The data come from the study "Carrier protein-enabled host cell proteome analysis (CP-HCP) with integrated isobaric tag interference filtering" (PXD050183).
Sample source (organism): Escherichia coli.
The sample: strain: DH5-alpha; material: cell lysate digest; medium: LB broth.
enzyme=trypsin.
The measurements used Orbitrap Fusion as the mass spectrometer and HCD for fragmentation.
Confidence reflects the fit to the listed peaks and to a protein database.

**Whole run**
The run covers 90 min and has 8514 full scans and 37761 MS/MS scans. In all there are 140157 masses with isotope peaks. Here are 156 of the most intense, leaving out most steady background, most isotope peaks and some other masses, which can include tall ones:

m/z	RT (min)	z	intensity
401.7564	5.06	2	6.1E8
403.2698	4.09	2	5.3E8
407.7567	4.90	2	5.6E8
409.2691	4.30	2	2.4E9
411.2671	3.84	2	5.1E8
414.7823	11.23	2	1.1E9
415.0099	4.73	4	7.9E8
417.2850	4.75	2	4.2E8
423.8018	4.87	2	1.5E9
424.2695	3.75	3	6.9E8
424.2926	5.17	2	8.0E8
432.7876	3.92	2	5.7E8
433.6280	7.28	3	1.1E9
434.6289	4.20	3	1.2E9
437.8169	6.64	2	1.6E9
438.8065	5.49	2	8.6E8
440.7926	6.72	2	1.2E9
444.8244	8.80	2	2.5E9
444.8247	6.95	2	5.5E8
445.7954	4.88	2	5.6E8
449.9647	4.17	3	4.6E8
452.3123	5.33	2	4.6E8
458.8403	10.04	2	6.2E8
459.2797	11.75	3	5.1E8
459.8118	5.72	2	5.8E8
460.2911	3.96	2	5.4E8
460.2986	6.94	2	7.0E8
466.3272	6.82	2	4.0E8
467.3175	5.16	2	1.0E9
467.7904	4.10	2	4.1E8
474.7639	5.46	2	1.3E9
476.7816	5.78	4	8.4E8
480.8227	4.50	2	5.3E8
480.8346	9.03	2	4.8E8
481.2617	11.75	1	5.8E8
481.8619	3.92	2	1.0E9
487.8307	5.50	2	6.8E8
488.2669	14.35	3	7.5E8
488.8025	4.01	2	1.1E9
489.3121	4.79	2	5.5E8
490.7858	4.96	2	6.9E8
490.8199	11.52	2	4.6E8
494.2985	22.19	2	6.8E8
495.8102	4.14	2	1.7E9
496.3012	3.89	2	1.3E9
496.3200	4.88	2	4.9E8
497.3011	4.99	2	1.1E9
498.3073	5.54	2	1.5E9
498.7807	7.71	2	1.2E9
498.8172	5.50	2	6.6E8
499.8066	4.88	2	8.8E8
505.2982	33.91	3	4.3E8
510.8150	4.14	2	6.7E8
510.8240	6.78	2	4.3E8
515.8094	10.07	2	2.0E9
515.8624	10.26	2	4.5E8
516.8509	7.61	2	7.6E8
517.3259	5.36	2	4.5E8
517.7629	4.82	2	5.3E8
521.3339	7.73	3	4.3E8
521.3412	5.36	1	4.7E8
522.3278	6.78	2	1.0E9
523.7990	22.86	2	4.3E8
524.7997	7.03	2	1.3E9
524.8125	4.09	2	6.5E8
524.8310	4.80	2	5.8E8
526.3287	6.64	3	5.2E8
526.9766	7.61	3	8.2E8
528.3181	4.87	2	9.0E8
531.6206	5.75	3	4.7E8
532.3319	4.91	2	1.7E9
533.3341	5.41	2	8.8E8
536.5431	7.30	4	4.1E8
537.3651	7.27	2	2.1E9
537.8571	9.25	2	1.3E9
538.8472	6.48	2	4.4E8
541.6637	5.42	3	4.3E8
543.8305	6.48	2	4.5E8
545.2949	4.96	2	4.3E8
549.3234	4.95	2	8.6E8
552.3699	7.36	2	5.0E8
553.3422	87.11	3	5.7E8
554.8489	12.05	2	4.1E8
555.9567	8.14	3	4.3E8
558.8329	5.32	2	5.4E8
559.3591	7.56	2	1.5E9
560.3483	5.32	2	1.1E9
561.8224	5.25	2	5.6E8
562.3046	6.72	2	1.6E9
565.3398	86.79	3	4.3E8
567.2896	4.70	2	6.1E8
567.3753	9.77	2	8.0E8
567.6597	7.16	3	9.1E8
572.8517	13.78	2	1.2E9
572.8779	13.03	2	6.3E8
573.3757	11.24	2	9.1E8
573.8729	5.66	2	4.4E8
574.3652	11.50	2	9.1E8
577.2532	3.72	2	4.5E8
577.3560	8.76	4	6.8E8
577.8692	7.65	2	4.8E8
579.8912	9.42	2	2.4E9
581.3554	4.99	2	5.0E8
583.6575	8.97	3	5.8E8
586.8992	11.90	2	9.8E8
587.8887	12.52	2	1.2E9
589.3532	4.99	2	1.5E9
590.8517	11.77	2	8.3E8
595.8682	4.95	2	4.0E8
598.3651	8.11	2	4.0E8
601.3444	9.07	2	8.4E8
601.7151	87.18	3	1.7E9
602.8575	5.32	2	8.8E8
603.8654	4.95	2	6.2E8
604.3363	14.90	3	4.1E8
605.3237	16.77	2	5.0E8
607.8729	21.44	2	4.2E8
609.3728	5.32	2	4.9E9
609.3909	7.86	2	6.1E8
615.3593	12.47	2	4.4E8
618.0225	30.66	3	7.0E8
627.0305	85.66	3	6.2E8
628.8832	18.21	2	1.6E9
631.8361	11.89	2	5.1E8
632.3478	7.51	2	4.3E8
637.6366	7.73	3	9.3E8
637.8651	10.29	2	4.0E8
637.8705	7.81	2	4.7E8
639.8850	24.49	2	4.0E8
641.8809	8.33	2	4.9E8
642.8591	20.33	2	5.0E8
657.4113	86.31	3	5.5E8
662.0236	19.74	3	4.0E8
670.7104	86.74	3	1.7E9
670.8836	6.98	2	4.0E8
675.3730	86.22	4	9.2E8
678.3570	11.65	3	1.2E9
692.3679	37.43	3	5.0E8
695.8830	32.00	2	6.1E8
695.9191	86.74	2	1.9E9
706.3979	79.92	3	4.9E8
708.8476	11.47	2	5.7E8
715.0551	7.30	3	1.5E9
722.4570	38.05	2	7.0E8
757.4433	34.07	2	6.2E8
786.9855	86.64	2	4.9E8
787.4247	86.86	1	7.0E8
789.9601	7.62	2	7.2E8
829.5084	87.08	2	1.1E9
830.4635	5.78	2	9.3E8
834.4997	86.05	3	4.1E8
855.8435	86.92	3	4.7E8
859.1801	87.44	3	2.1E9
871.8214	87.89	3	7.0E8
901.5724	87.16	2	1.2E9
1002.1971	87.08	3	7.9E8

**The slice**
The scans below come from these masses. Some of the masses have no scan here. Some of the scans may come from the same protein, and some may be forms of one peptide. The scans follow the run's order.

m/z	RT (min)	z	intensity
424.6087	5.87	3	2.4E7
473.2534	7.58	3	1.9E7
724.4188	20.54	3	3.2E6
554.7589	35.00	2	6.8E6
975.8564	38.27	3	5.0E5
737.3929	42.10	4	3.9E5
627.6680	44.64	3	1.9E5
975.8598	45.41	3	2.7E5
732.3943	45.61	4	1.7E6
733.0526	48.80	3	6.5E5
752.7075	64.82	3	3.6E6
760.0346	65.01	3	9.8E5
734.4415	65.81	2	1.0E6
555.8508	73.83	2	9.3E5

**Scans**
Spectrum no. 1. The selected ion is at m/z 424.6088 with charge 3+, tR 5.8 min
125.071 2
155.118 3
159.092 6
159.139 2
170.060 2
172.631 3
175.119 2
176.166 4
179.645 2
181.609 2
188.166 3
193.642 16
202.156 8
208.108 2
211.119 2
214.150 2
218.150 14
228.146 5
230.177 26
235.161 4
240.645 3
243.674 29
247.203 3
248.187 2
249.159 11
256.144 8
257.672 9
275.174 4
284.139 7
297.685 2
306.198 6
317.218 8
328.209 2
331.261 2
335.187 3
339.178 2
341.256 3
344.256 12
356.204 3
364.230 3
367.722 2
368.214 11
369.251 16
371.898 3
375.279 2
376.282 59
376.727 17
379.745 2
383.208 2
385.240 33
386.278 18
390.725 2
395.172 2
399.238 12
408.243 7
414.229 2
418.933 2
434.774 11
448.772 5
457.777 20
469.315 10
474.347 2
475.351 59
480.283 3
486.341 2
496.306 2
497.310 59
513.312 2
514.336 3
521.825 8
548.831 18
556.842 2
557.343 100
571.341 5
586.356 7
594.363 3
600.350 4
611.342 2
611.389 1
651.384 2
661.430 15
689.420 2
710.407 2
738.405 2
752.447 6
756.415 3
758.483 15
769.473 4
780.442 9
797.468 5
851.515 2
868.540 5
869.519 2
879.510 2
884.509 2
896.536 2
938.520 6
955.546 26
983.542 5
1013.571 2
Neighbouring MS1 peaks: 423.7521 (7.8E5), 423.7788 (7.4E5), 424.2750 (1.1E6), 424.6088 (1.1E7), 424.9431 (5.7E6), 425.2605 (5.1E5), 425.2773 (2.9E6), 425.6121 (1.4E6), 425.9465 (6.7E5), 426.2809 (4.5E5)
Ions assigned: 193.642 b1²⁺ | 249.159 b2-NH3²⁺ | 257.672 b2²⁺ | 376.282 y1 | 379.745 y5²⁺ | 386.278 b1 | 390.725 b5-NH3²⁺ | 399.238 b5²⁺ | 418.933 precursor-NH3³⁺ | 434.774 y6-H2O²⁺ | 448.772 b6²⁺ | 475.351 y2 | 486.341 a2 | 497.310 b2-NH3 | 514.336 b2 | 758.483 y5 | 780.442 b5-NH3 | 797.468 b5 | 868.540 y6-H2O | 869.519 y6-NH3 | 879.510 b6-NH3 | 896.536 b6
Interpretation: (tmt)-RQVSPVK(tmt) [very low]
From: Bifunctional riboflavin kinase/FMN adenylyltransferase (ribF, P0AG42), if the peptide is right

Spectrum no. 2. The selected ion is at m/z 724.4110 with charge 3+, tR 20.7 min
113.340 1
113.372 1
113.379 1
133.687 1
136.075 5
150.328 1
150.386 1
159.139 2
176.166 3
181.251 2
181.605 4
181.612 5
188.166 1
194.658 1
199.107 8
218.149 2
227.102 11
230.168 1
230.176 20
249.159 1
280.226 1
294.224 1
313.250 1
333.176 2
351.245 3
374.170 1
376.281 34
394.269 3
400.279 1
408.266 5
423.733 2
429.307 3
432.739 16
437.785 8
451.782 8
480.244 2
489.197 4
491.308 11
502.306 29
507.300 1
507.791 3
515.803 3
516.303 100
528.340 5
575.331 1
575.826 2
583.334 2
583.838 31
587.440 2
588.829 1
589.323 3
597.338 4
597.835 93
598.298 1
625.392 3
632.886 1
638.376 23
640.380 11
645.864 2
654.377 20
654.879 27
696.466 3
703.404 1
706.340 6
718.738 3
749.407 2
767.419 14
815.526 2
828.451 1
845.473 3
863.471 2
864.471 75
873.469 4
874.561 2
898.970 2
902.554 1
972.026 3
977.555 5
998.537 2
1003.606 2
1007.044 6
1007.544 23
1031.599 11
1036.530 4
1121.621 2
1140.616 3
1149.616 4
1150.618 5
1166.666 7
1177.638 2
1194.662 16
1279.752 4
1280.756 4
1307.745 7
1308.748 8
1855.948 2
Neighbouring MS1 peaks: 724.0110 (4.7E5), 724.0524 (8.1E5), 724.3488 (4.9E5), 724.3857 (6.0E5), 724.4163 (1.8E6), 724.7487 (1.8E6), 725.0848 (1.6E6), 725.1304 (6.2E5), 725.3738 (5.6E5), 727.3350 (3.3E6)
Ions assigned: 136.075 imm(Y) | 294.224 b1²⁺ | 351.245 b2²⁺ | 376.281 y1 | 408.266 b3²⁺ | 423.733 y5-H2O²⁺ | 432.739 y5²⁺ | 451.782 b4²⁺ | 491.308 y2 | 507.300 b5-H2O²⁺ | 507.791 b5-NH3²⁺ | 516.303 b5²⁺ | 587.440 b1 | 588.829 b6-H2O²⁺ | 589.323 b6-NH3²⁺ | 597.835 b6²⁺ | 638.376 y3 | 645.864 b7-NH3²⁺ | 654.377 b7²⁺ | 654.879 b7²⁺ isotope | 718.738 precursor-NH3³⁺ | 749.407 y4-H2O | 767.419 y4 | 815.526 b3 | 864.471 y5 | 874.561 a4 | 902.554 b4 | 977.555 y6 | 1003.606 a5 | 1031.599 b5 | 1140.616 y7 | 1166.666 a6 | 1177.638 b6-NH3 | 1194.662 b6 | 1279.752 a7 | 1280.756 a7 isotope | 1307.745 b7 | 1308.748 b7 isotope
Interpretation: (tmt)-K(tmt)NNSEYIPEFDK(tmt) [high]
From: Lipid A biosynthesis myristoyltransferase (lpxM, P24205)

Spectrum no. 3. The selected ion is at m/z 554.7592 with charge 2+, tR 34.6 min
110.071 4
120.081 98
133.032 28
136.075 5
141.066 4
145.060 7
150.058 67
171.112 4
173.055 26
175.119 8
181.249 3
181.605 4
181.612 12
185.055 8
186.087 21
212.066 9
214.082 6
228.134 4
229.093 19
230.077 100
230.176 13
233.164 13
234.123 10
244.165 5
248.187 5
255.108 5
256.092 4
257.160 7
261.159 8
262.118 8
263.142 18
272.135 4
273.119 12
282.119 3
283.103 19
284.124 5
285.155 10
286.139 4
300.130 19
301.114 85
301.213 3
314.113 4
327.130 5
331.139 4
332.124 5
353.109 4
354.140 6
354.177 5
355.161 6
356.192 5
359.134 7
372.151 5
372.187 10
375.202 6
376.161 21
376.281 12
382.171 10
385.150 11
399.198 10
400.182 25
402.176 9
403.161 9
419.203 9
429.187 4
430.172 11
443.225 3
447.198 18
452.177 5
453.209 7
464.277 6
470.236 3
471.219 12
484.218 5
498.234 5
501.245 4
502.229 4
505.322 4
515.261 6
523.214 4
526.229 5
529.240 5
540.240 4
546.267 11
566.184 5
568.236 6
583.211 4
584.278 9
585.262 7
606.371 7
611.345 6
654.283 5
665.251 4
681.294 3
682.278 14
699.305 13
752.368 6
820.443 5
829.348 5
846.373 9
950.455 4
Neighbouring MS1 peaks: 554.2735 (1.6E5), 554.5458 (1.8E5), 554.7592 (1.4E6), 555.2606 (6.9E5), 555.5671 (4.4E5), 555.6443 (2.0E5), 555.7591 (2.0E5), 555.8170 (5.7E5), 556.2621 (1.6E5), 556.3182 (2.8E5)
Ions assigned: no assignments
Interpretation: no peptide assigned

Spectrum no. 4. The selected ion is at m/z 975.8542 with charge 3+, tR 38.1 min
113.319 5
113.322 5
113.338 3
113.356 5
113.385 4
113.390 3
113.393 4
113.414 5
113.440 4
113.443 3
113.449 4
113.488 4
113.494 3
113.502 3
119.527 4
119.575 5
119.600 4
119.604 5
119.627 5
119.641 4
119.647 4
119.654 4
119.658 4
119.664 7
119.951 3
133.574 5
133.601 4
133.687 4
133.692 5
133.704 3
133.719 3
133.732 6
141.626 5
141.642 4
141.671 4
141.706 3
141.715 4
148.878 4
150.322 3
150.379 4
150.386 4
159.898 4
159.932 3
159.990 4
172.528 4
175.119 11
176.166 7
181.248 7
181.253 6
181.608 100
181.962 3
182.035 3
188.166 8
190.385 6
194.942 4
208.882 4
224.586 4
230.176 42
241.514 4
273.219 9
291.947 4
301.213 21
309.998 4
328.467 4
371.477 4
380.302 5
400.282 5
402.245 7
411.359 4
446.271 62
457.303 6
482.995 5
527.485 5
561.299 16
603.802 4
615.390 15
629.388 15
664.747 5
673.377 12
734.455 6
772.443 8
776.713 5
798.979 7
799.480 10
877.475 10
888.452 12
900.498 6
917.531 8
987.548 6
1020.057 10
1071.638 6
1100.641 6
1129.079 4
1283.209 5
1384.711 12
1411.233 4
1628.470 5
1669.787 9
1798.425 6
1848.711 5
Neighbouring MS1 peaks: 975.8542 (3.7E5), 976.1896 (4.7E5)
Ions assigned: 175.119 y1 | 400.282 b2 | 446.271 y4 | 457.303 b3 | 561.299 y5 | 629.388 b8²⁺ | 673.377 b5 | 734.455 b10²⁺ | 772.443 b6 | 798.979 b11²⁺ | 799.480 b11²⁺ isotope | 888.452 y8 | 900.498 b7
Interpretation: (tmt)-AVGESVQK(tmt)PLEYYDNNVN(deam)GTLR [low]
From: UDP-glucose 4-epimerase (galE, P09147), if the peptide is right

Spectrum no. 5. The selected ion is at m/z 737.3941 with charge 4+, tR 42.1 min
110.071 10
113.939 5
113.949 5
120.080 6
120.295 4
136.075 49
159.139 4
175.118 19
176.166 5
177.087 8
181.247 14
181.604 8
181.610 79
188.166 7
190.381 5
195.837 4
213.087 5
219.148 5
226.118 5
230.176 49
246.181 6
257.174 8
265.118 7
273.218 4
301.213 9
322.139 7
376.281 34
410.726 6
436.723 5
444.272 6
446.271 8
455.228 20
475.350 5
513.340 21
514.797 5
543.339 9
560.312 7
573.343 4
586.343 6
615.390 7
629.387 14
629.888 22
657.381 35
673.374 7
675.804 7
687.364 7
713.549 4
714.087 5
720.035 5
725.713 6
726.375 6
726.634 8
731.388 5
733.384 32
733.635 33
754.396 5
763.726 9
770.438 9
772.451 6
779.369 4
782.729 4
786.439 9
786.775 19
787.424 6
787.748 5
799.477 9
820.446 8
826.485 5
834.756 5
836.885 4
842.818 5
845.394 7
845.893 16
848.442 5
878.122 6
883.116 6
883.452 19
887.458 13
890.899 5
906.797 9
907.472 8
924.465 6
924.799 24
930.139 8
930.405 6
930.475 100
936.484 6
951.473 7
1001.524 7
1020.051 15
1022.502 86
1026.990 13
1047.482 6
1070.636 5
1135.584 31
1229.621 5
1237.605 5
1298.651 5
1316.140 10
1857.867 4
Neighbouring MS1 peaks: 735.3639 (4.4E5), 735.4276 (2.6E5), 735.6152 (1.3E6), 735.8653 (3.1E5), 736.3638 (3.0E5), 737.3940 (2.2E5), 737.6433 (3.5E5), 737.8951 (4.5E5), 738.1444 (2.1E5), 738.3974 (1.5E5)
Ions assigned: 136.075 imm(Y) | 175.118 y1 | 301.213 b1 | 446.271 y4 | 560.312 y5 | 586.343 b4 | 629.387 b8²⁺ | 673.374 b5 | 675.804 y11²⁺ | 725.713 y16³⁺ | 772.451 b6 | 787.748 y18³⁺ | 836.885 y14-NH3²⁺ | 845.394 y14²⁺ | 887.458 y8 | 1135.584 b16-H2O²⁺
Interpretation: (tmt)-AVGESVQK(tmt)PLEYYDNNVNGTLR with a sodium ion in place of a proton (+21.982 Da) (unlocalised) [low]
From: UDP-glucose 4-epimerase (galE, P09147), if the peptide is right

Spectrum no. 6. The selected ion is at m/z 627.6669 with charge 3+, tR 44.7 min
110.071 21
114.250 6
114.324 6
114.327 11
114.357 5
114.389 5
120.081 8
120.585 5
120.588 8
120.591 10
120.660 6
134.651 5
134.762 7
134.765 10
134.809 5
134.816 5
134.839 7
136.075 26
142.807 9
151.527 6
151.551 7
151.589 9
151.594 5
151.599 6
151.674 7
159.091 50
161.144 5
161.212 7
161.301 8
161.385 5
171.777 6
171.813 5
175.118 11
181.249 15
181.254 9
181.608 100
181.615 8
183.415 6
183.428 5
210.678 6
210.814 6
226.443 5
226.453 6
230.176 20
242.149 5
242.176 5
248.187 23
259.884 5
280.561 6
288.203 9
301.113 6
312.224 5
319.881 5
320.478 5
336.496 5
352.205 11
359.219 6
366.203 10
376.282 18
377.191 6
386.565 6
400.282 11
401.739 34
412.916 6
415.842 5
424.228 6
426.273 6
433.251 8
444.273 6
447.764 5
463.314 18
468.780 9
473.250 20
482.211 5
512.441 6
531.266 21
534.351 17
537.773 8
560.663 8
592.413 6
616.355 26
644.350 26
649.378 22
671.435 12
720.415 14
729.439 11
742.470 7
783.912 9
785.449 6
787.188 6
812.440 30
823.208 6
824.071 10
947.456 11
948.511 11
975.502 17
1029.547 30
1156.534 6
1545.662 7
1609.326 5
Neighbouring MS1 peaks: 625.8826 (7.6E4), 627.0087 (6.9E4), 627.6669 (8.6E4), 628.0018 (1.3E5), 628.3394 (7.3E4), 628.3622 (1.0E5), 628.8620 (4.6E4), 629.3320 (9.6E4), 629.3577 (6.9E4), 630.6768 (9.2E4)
Ions assigned: 136.075 imm(Y) | 159.091 imm(W) | 359.219 b1 | 376.282 y1 | 463.314 y2 | 531.266 b3 | 534.351 y3 | 616.355 a4 | 644.350 b4 | 649.378 y4 | 720.415 y5 | 812.440 b6 | 975.502 b7
Interpretation: (tmt)-EGDLPAYWADASK(tmt) [high]
From: UDP-glucose 4-epimerase (galE, P09147)

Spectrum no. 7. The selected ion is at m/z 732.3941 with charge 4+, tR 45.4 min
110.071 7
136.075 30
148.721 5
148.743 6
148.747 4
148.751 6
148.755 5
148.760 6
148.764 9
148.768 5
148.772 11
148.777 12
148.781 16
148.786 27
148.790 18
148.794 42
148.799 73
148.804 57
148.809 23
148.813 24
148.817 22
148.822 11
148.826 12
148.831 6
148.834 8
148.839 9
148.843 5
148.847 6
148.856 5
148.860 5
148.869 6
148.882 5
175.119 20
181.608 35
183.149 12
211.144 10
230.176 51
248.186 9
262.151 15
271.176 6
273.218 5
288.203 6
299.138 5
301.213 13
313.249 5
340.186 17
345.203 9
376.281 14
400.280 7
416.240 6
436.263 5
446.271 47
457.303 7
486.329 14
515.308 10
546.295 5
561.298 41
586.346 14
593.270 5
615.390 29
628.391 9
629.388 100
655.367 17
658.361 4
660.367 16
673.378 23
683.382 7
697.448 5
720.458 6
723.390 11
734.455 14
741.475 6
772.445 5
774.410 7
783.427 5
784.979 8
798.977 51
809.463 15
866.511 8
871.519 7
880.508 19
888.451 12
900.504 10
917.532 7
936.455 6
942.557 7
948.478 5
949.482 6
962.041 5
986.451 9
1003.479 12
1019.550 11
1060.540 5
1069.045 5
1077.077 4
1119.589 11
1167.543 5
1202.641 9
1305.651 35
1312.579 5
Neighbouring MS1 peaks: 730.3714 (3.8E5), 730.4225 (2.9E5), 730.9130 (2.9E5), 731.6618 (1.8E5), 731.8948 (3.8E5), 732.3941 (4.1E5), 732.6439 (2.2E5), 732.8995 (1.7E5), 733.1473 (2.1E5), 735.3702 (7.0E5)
Ions assigned: 136.075 imm(Y) | 175.119 y1 | 271.176 y2-NH3 | 273.218 a1 | 288.203 y2 | 301.213 b1 | 340.186 int(PLE) | 400.280 b2 | 446.271 y4 | 457.303 b3 | 561.298 y5 | 586.346 b4 | 629.388 b8²⁺ | 655.367 b5-H2O | 660.367 y6 | 673.378 b5 | 697.448 int(K(tmt)PLE) | 734.455 b10²⁺ | 772.445 b6 | 774.410 y7 | 798.977 b11²⁺ | 871.519 b12-H2O²⁺ | 880.508 b12²⁺ | 888.451 y8 | 900.504 b7 | 962.041 b13²⁺ | 986.451 y9-NH3 | 1003.479 y9 | 1019.550 b14²⁺ | 1069.045 y16-NH3²⁺ | 1312.579 y11-NH3
Interpretation: (tmt)-AVGESVQK(tmt)PLEYYDNNVN(deam)GTLR selected as M+1 [fairly high]
From: UDP-glucose 4-epimerase (galE, P09147)

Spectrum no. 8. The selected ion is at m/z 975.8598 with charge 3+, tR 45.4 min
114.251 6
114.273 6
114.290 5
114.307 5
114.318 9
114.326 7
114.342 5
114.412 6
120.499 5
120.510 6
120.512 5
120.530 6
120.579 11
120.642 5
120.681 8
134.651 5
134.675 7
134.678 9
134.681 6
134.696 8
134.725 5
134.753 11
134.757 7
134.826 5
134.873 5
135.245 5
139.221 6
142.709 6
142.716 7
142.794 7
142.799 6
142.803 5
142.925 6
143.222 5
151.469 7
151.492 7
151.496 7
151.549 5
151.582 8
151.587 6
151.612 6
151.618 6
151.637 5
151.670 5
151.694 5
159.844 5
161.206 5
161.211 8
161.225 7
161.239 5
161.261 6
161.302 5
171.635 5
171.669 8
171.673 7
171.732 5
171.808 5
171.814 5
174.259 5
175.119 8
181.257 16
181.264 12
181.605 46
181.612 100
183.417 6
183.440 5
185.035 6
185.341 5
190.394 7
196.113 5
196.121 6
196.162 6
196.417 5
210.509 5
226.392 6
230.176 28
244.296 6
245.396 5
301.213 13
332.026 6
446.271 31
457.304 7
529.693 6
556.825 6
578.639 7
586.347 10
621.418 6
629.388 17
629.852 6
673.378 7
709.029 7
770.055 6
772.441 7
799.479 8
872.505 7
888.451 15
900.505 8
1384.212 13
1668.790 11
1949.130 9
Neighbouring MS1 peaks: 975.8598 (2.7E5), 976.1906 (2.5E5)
Ions assigned: 175.119 y1 | 301.213 b1 | 446.271 y4 | 457.304 b3 | 586.347 b4 | 629.388 b8²⁺ | 673.378 b5 | 772.441 b6 | 872.505 a7 | 888.451 y8 | 900.505 b7 | 1668.790 y14
Interpretation: (tmt)-AVGESVQK(tmt)PLEYYDNNVN(deam)GTLR [medium]
From: UDP-glucose 4-epimerase (galE, P09147), if the peptide is right

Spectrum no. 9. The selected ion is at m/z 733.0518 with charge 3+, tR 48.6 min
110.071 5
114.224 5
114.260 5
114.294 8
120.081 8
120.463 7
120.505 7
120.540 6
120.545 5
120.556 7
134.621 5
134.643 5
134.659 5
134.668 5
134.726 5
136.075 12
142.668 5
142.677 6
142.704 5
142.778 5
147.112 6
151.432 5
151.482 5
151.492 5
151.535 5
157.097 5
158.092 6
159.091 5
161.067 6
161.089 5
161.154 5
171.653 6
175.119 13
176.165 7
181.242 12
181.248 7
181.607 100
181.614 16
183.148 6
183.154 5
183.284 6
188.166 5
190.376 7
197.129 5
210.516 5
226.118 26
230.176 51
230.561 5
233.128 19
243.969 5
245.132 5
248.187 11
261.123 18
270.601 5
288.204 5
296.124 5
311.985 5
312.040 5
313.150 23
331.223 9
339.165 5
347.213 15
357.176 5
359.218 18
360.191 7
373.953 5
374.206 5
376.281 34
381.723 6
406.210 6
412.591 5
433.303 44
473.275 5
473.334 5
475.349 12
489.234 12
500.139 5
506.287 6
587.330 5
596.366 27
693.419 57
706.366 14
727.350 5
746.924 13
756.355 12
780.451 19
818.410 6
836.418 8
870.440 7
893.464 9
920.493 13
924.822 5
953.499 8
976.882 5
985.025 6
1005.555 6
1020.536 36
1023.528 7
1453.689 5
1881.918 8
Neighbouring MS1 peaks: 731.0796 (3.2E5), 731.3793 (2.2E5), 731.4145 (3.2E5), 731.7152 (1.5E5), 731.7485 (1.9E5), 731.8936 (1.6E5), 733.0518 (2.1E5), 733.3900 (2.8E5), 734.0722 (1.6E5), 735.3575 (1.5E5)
Ions assigned: 120.081 imm(F) | 136.075 imm(Y) | 183.148 a2 | 313.150 int(PQS) | 347.213 y4²⁺ | 374.206 b3 | 376.281 y1 | 381.723 y5-H2O²⁺ | 433.303 y2 | 473.275 b4 | 489.234 int(PYVE) | 596.366 y3 | 693.419 y4 | 780.451 y5 | 818.410 b7-H2O | 836.418 b7 | 985.025 y16-H2O²⁺ | 1005.555 y7
Interpretation: IPYVESFPTGTPQSPYGK(tmt) [high]
From: UDP-glucose 4-epimerase (galE, P09147)

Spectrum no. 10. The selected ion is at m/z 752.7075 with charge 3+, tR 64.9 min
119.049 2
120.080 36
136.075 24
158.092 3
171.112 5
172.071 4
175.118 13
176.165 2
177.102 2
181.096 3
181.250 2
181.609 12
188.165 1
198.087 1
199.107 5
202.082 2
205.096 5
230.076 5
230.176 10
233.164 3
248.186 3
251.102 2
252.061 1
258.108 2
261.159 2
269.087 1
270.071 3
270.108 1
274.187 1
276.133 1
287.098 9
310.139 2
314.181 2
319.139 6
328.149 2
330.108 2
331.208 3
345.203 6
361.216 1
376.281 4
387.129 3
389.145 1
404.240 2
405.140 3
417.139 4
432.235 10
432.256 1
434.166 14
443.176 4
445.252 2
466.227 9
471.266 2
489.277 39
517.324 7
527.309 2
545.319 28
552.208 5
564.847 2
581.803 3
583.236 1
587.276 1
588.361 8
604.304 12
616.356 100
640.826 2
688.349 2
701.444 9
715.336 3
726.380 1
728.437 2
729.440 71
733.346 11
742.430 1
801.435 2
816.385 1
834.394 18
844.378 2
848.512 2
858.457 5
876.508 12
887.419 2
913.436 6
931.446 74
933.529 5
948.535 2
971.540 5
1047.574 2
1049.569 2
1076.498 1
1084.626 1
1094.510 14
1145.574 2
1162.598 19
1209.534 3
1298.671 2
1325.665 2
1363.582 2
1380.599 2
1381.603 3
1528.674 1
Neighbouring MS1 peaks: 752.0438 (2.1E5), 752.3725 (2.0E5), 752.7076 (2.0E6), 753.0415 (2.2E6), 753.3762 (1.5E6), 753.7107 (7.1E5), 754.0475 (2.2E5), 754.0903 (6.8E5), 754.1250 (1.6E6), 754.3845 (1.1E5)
Ions assigned: 120.080 imm(F) | 136.075 imm(Y) | 158.092 y1-NH3 | 171.112 int(PT-CO) | 172.071 int(GN) | 175.118 y1 | 177.102 int(FG-CO) | 181.096 int(PT-H2O) | 199.107 int(PT) | 202.082 int(ND-CO) | 205.096 int(FG) | 230.076 int(ND) | 233.164 int(IF-CO) | 261.159 int(IF) | 274.187 y2 | 287.098 int(GND) | 310.139 int(PTE-H2O) | 314.181 y3-NH3 | 319.139 int(FGN) | 328.149 int(PTE) | 331.208 y3 | 345.203 b1 | 404.240 a2 | 432.235 b2 | 432.256 y4 | 434.166 int(FGND) | 443.176 int(PTED) | 466.227 y9²⁺ | 471.266 y5-H2O | 489.277 y5 | 517.324 a3 | 527.309 b3-H2O | 545.319 b3 | 587.276 y6-NH3 | 604.304 y6 | 616.356 b4 | 715.336 y7-H2O | 729.440 b5 | 733.346 y7 | 816.385 y8-H2O | 834.394 y8 | 848.512 a6 | 876.508 b6 | 913.436 y9-H2O | 931.446 y9 | 933.529 b7 | 1047.574 b8 | 1076.498 y10-H2O | 1094.510 y10 | 1145.574 b9-NH3 | 1162.598 b9 | 1209.534 y11 | 1325.665 b10 | 1363.582 y13-NH3 | 1380.599 y13 | 1381.603 y13 isotope
Interpretation: (tmt)-DSLAIFGNDYPTEDGTGVR [high]
From: UDP-glucose 4-epimerase (galE, P09147)

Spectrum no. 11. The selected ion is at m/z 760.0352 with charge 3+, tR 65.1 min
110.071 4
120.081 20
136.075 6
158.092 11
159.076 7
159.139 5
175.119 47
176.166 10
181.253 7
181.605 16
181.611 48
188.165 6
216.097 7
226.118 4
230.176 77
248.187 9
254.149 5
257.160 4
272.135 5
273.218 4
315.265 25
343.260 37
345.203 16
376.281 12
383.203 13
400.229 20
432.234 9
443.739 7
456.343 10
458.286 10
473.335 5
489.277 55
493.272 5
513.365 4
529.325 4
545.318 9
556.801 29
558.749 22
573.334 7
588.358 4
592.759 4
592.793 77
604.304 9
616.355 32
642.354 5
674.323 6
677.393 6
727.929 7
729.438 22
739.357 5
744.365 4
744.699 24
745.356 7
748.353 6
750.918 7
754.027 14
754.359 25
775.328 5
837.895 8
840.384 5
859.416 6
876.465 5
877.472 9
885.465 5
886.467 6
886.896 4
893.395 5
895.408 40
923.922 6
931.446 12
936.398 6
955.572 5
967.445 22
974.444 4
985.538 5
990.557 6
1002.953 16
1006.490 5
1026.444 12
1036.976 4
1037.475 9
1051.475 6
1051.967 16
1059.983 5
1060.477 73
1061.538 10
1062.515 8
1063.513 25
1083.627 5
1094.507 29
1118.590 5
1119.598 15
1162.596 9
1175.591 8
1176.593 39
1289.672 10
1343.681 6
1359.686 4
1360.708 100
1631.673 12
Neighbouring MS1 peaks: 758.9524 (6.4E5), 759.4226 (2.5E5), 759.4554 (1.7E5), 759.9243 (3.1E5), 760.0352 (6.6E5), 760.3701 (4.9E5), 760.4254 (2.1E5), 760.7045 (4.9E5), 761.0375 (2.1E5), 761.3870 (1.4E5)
Against scan 10, this peptide measures about 21.98 Da heavier. Shared peaks include scan 10's b3, b4, b5, y1, y5, y6, y9 and y10.
Ions assigned: 120.081 imm(F) | 136.075 imm(Y) | 158.092 y1-NH3 | 175.119 y1 | 216.097 int(GTG) | 257.160 y2-NH3 | 345.203 b1 | 432.234 b2 | 489.277 y5 | 545.318 b3 | 588.358 a4 | 604.304 y6 | 616.355 b4 | 729.438 b5 | 754.027 precursor-H2O³⁺ | 754.359 precursor-NH3³⁺ | 775.328 y14²⁺ | 923.922 y17²⁺ | 931.446 y9 | 967.445 y18²⁺ | 1094.507 y10
Interpretation: (tmt)-DSLAIFGNDYPTEDGTGVR with a sodium ion in place of a proton (+21.982 Da); the site is not settled [fairly high]
From: UDP-glucose 4-epimerase (galE, P09147)

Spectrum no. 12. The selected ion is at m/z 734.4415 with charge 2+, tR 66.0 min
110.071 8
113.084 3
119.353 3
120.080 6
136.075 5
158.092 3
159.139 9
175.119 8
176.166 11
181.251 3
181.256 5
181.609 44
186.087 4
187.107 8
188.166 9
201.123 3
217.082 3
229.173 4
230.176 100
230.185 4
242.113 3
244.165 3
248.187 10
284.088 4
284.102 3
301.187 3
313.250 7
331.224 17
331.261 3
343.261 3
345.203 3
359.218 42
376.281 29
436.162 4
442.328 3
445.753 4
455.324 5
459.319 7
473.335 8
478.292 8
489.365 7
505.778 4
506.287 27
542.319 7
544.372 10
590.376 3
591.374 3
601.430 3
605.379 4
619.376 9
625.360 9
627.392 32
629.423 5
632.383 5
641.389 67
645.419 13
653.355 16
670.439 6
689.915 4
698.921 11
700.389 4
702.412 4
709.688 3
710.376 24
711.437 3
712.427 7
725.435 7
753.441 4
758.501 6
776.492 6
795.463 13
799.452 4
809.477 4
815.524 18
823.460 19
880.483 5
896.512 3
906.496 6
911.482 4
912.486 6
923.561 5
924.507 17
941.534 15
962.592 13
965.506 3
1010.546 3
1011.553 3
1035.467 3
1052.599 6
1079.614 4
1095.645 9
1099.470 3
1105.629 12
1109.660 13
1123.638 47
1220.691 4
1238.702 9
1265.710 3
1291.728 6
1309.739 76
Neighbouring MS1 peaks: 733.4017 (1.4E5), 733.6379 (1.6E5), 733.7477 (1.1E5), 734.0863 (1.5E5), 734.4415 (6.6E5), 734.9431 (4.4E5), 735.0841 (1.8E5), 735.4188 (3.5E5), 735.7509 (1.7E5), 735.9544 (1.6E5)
Ions assigned: 120.080 imm(F) | 187.107 y2 | 331.224 a1 | 359.218 b1 | 478.292 a2 | 506.287 b2 | 544.372 y3 | 625.360 a3 | 629.423 int(GLTK(tmt)) | 632.383 b7-H2O²⁺ | 641.389 b7²⁺ | 645.419 y4 | 653.355 b3 | 689.915 b8²⁺ | 710.376 b4 | 725.435 precursor-H2O²⁺ | 758.501 y5 | 795.463 a5 | 815.524 y6 | 823.460 b5 | 896.512 a6 | 906.496 b6-H2O | 924.507 b6 | 962.592 y7 | 1109.660 y8
Interpretation: (tmt)-EFFGLTK(tmt)PA [high]
From: Bifunctional riboflavin kinase/FMN adenylyltransferase (ribF, P0AG42)

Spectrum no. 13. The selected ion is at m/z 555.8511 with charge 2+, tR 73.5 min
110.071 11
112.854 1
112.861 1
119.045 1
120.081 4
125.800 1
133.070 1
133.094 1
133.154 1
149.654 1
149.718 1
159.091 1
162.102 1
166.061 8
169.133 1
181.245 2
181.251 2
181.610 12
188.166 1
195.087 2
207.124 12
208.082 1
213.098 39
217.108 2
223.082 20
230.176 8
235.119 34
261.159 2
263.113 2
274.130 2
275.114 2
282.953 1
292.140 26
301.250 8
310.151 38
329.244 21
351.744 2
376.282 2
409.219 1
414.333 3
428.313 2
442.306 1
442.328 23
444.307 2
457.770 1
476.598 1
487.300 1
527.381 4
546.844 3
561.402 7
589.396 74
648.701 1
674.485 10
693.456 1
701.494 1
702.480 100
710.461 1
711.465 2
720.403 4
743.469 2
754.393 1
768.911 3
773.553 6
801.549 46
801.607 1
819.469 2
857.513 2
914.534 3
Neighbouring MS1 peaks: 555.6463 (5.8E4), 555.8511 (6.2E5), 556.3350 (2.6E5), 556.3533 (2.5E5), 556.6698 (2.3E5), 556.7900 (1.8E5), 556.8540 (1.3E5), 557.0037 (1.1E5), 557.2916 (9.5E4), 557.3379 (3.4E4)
Ions assigned: 110.071 imm(H) | 120.081 imm(F) | 195.087 y2-H2O | 207.124 int(PH-CO) | 213.098 y2 | 235.119 int(PH) | 261.159 int(IF) | 292.140 y3-H2O | 301.250 a1 | 310.151 y3 | 329.244 b1 | 409.219 y4 | 414.333 a2 | 442.328 b2 | 546.844 precursor-H2O²⁺ | 561.402 a3 | 589.396 b3 | 674.485 a4 | 702.480 b4 | 773.553 a5 | 801.549 b5
Interpretation: (tmt)-VIFLVPHG [high]
From: Lipid A biosynthesis myristoyltransferase (lpxM, P24205)

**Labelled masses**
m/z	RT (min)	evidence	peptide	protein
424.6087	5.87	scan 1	(tmt)-RQVSPVK(tmt) (only a guess)	ribF, if the peptide is right
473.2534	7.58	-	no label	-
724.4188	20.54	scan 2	(tmt)-K(tmt)NNSEYIPEFDK(tmt)	lpxM
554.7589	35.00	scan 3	no label	-
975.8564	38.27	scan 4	(tmt)-AVGESVQK(tmt)PLEYYDNNVN(deam)GTLR (uncertain)	galE, if the peptide is right
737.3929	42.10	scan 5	(tmt)-AVGESVQK(tmt)PLEYYDNNVNGTLR + a sodium ion in place of a proton (+21.982 Da) (site open) (only a guess)	galE, if the peptide is right
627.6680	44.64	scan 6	(tmt)-EGDLPAYWADASK(tmt)	galE
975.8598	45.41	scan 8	(tmt)-AVGESVQK(tmt)PLEYYDNNVN(deam)GTLR (uncertain)	galE, if the peptide is right
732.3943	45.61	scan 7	(tmt)-AVGESVQK(tmt)PLEYYDNNVN(deam)GTLR selected as M+1	galE
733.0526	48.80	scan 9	IPYVESFPTGTPQSPYGK(tmt)	galE
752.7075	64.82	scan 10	(tmt)-DSLAIFGNDYPTEDGTGVR	galE
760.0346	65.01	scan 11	(tmt)-DSLAIFGNDYPTEDGTGVR + a sodium ion in place of a proton (+21.982 Da) (site open)	galE
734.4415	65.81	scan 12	(tmt)-EFFGLTK(tmt)PA	ribF
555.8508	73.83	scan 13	(tmt)-VIFLVPHG	lpxM

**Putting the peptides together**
- Scans 2 and 13: 2 peptides of Lipid A biosynthesis myristoyltransferase (lpxM, P24205). These scans cover residues 5-16 and 133-140 of its 323 residues.
- Scans 6, 7, 9, 10 and 11: 4 peptides of UDP-glucose 4-epimerase (galE, P09147). These scans cover residues 85-106, 134-151, 213-231 and 293-305 of its 338 residues. Scans 4, 5 and 8 may belong here too.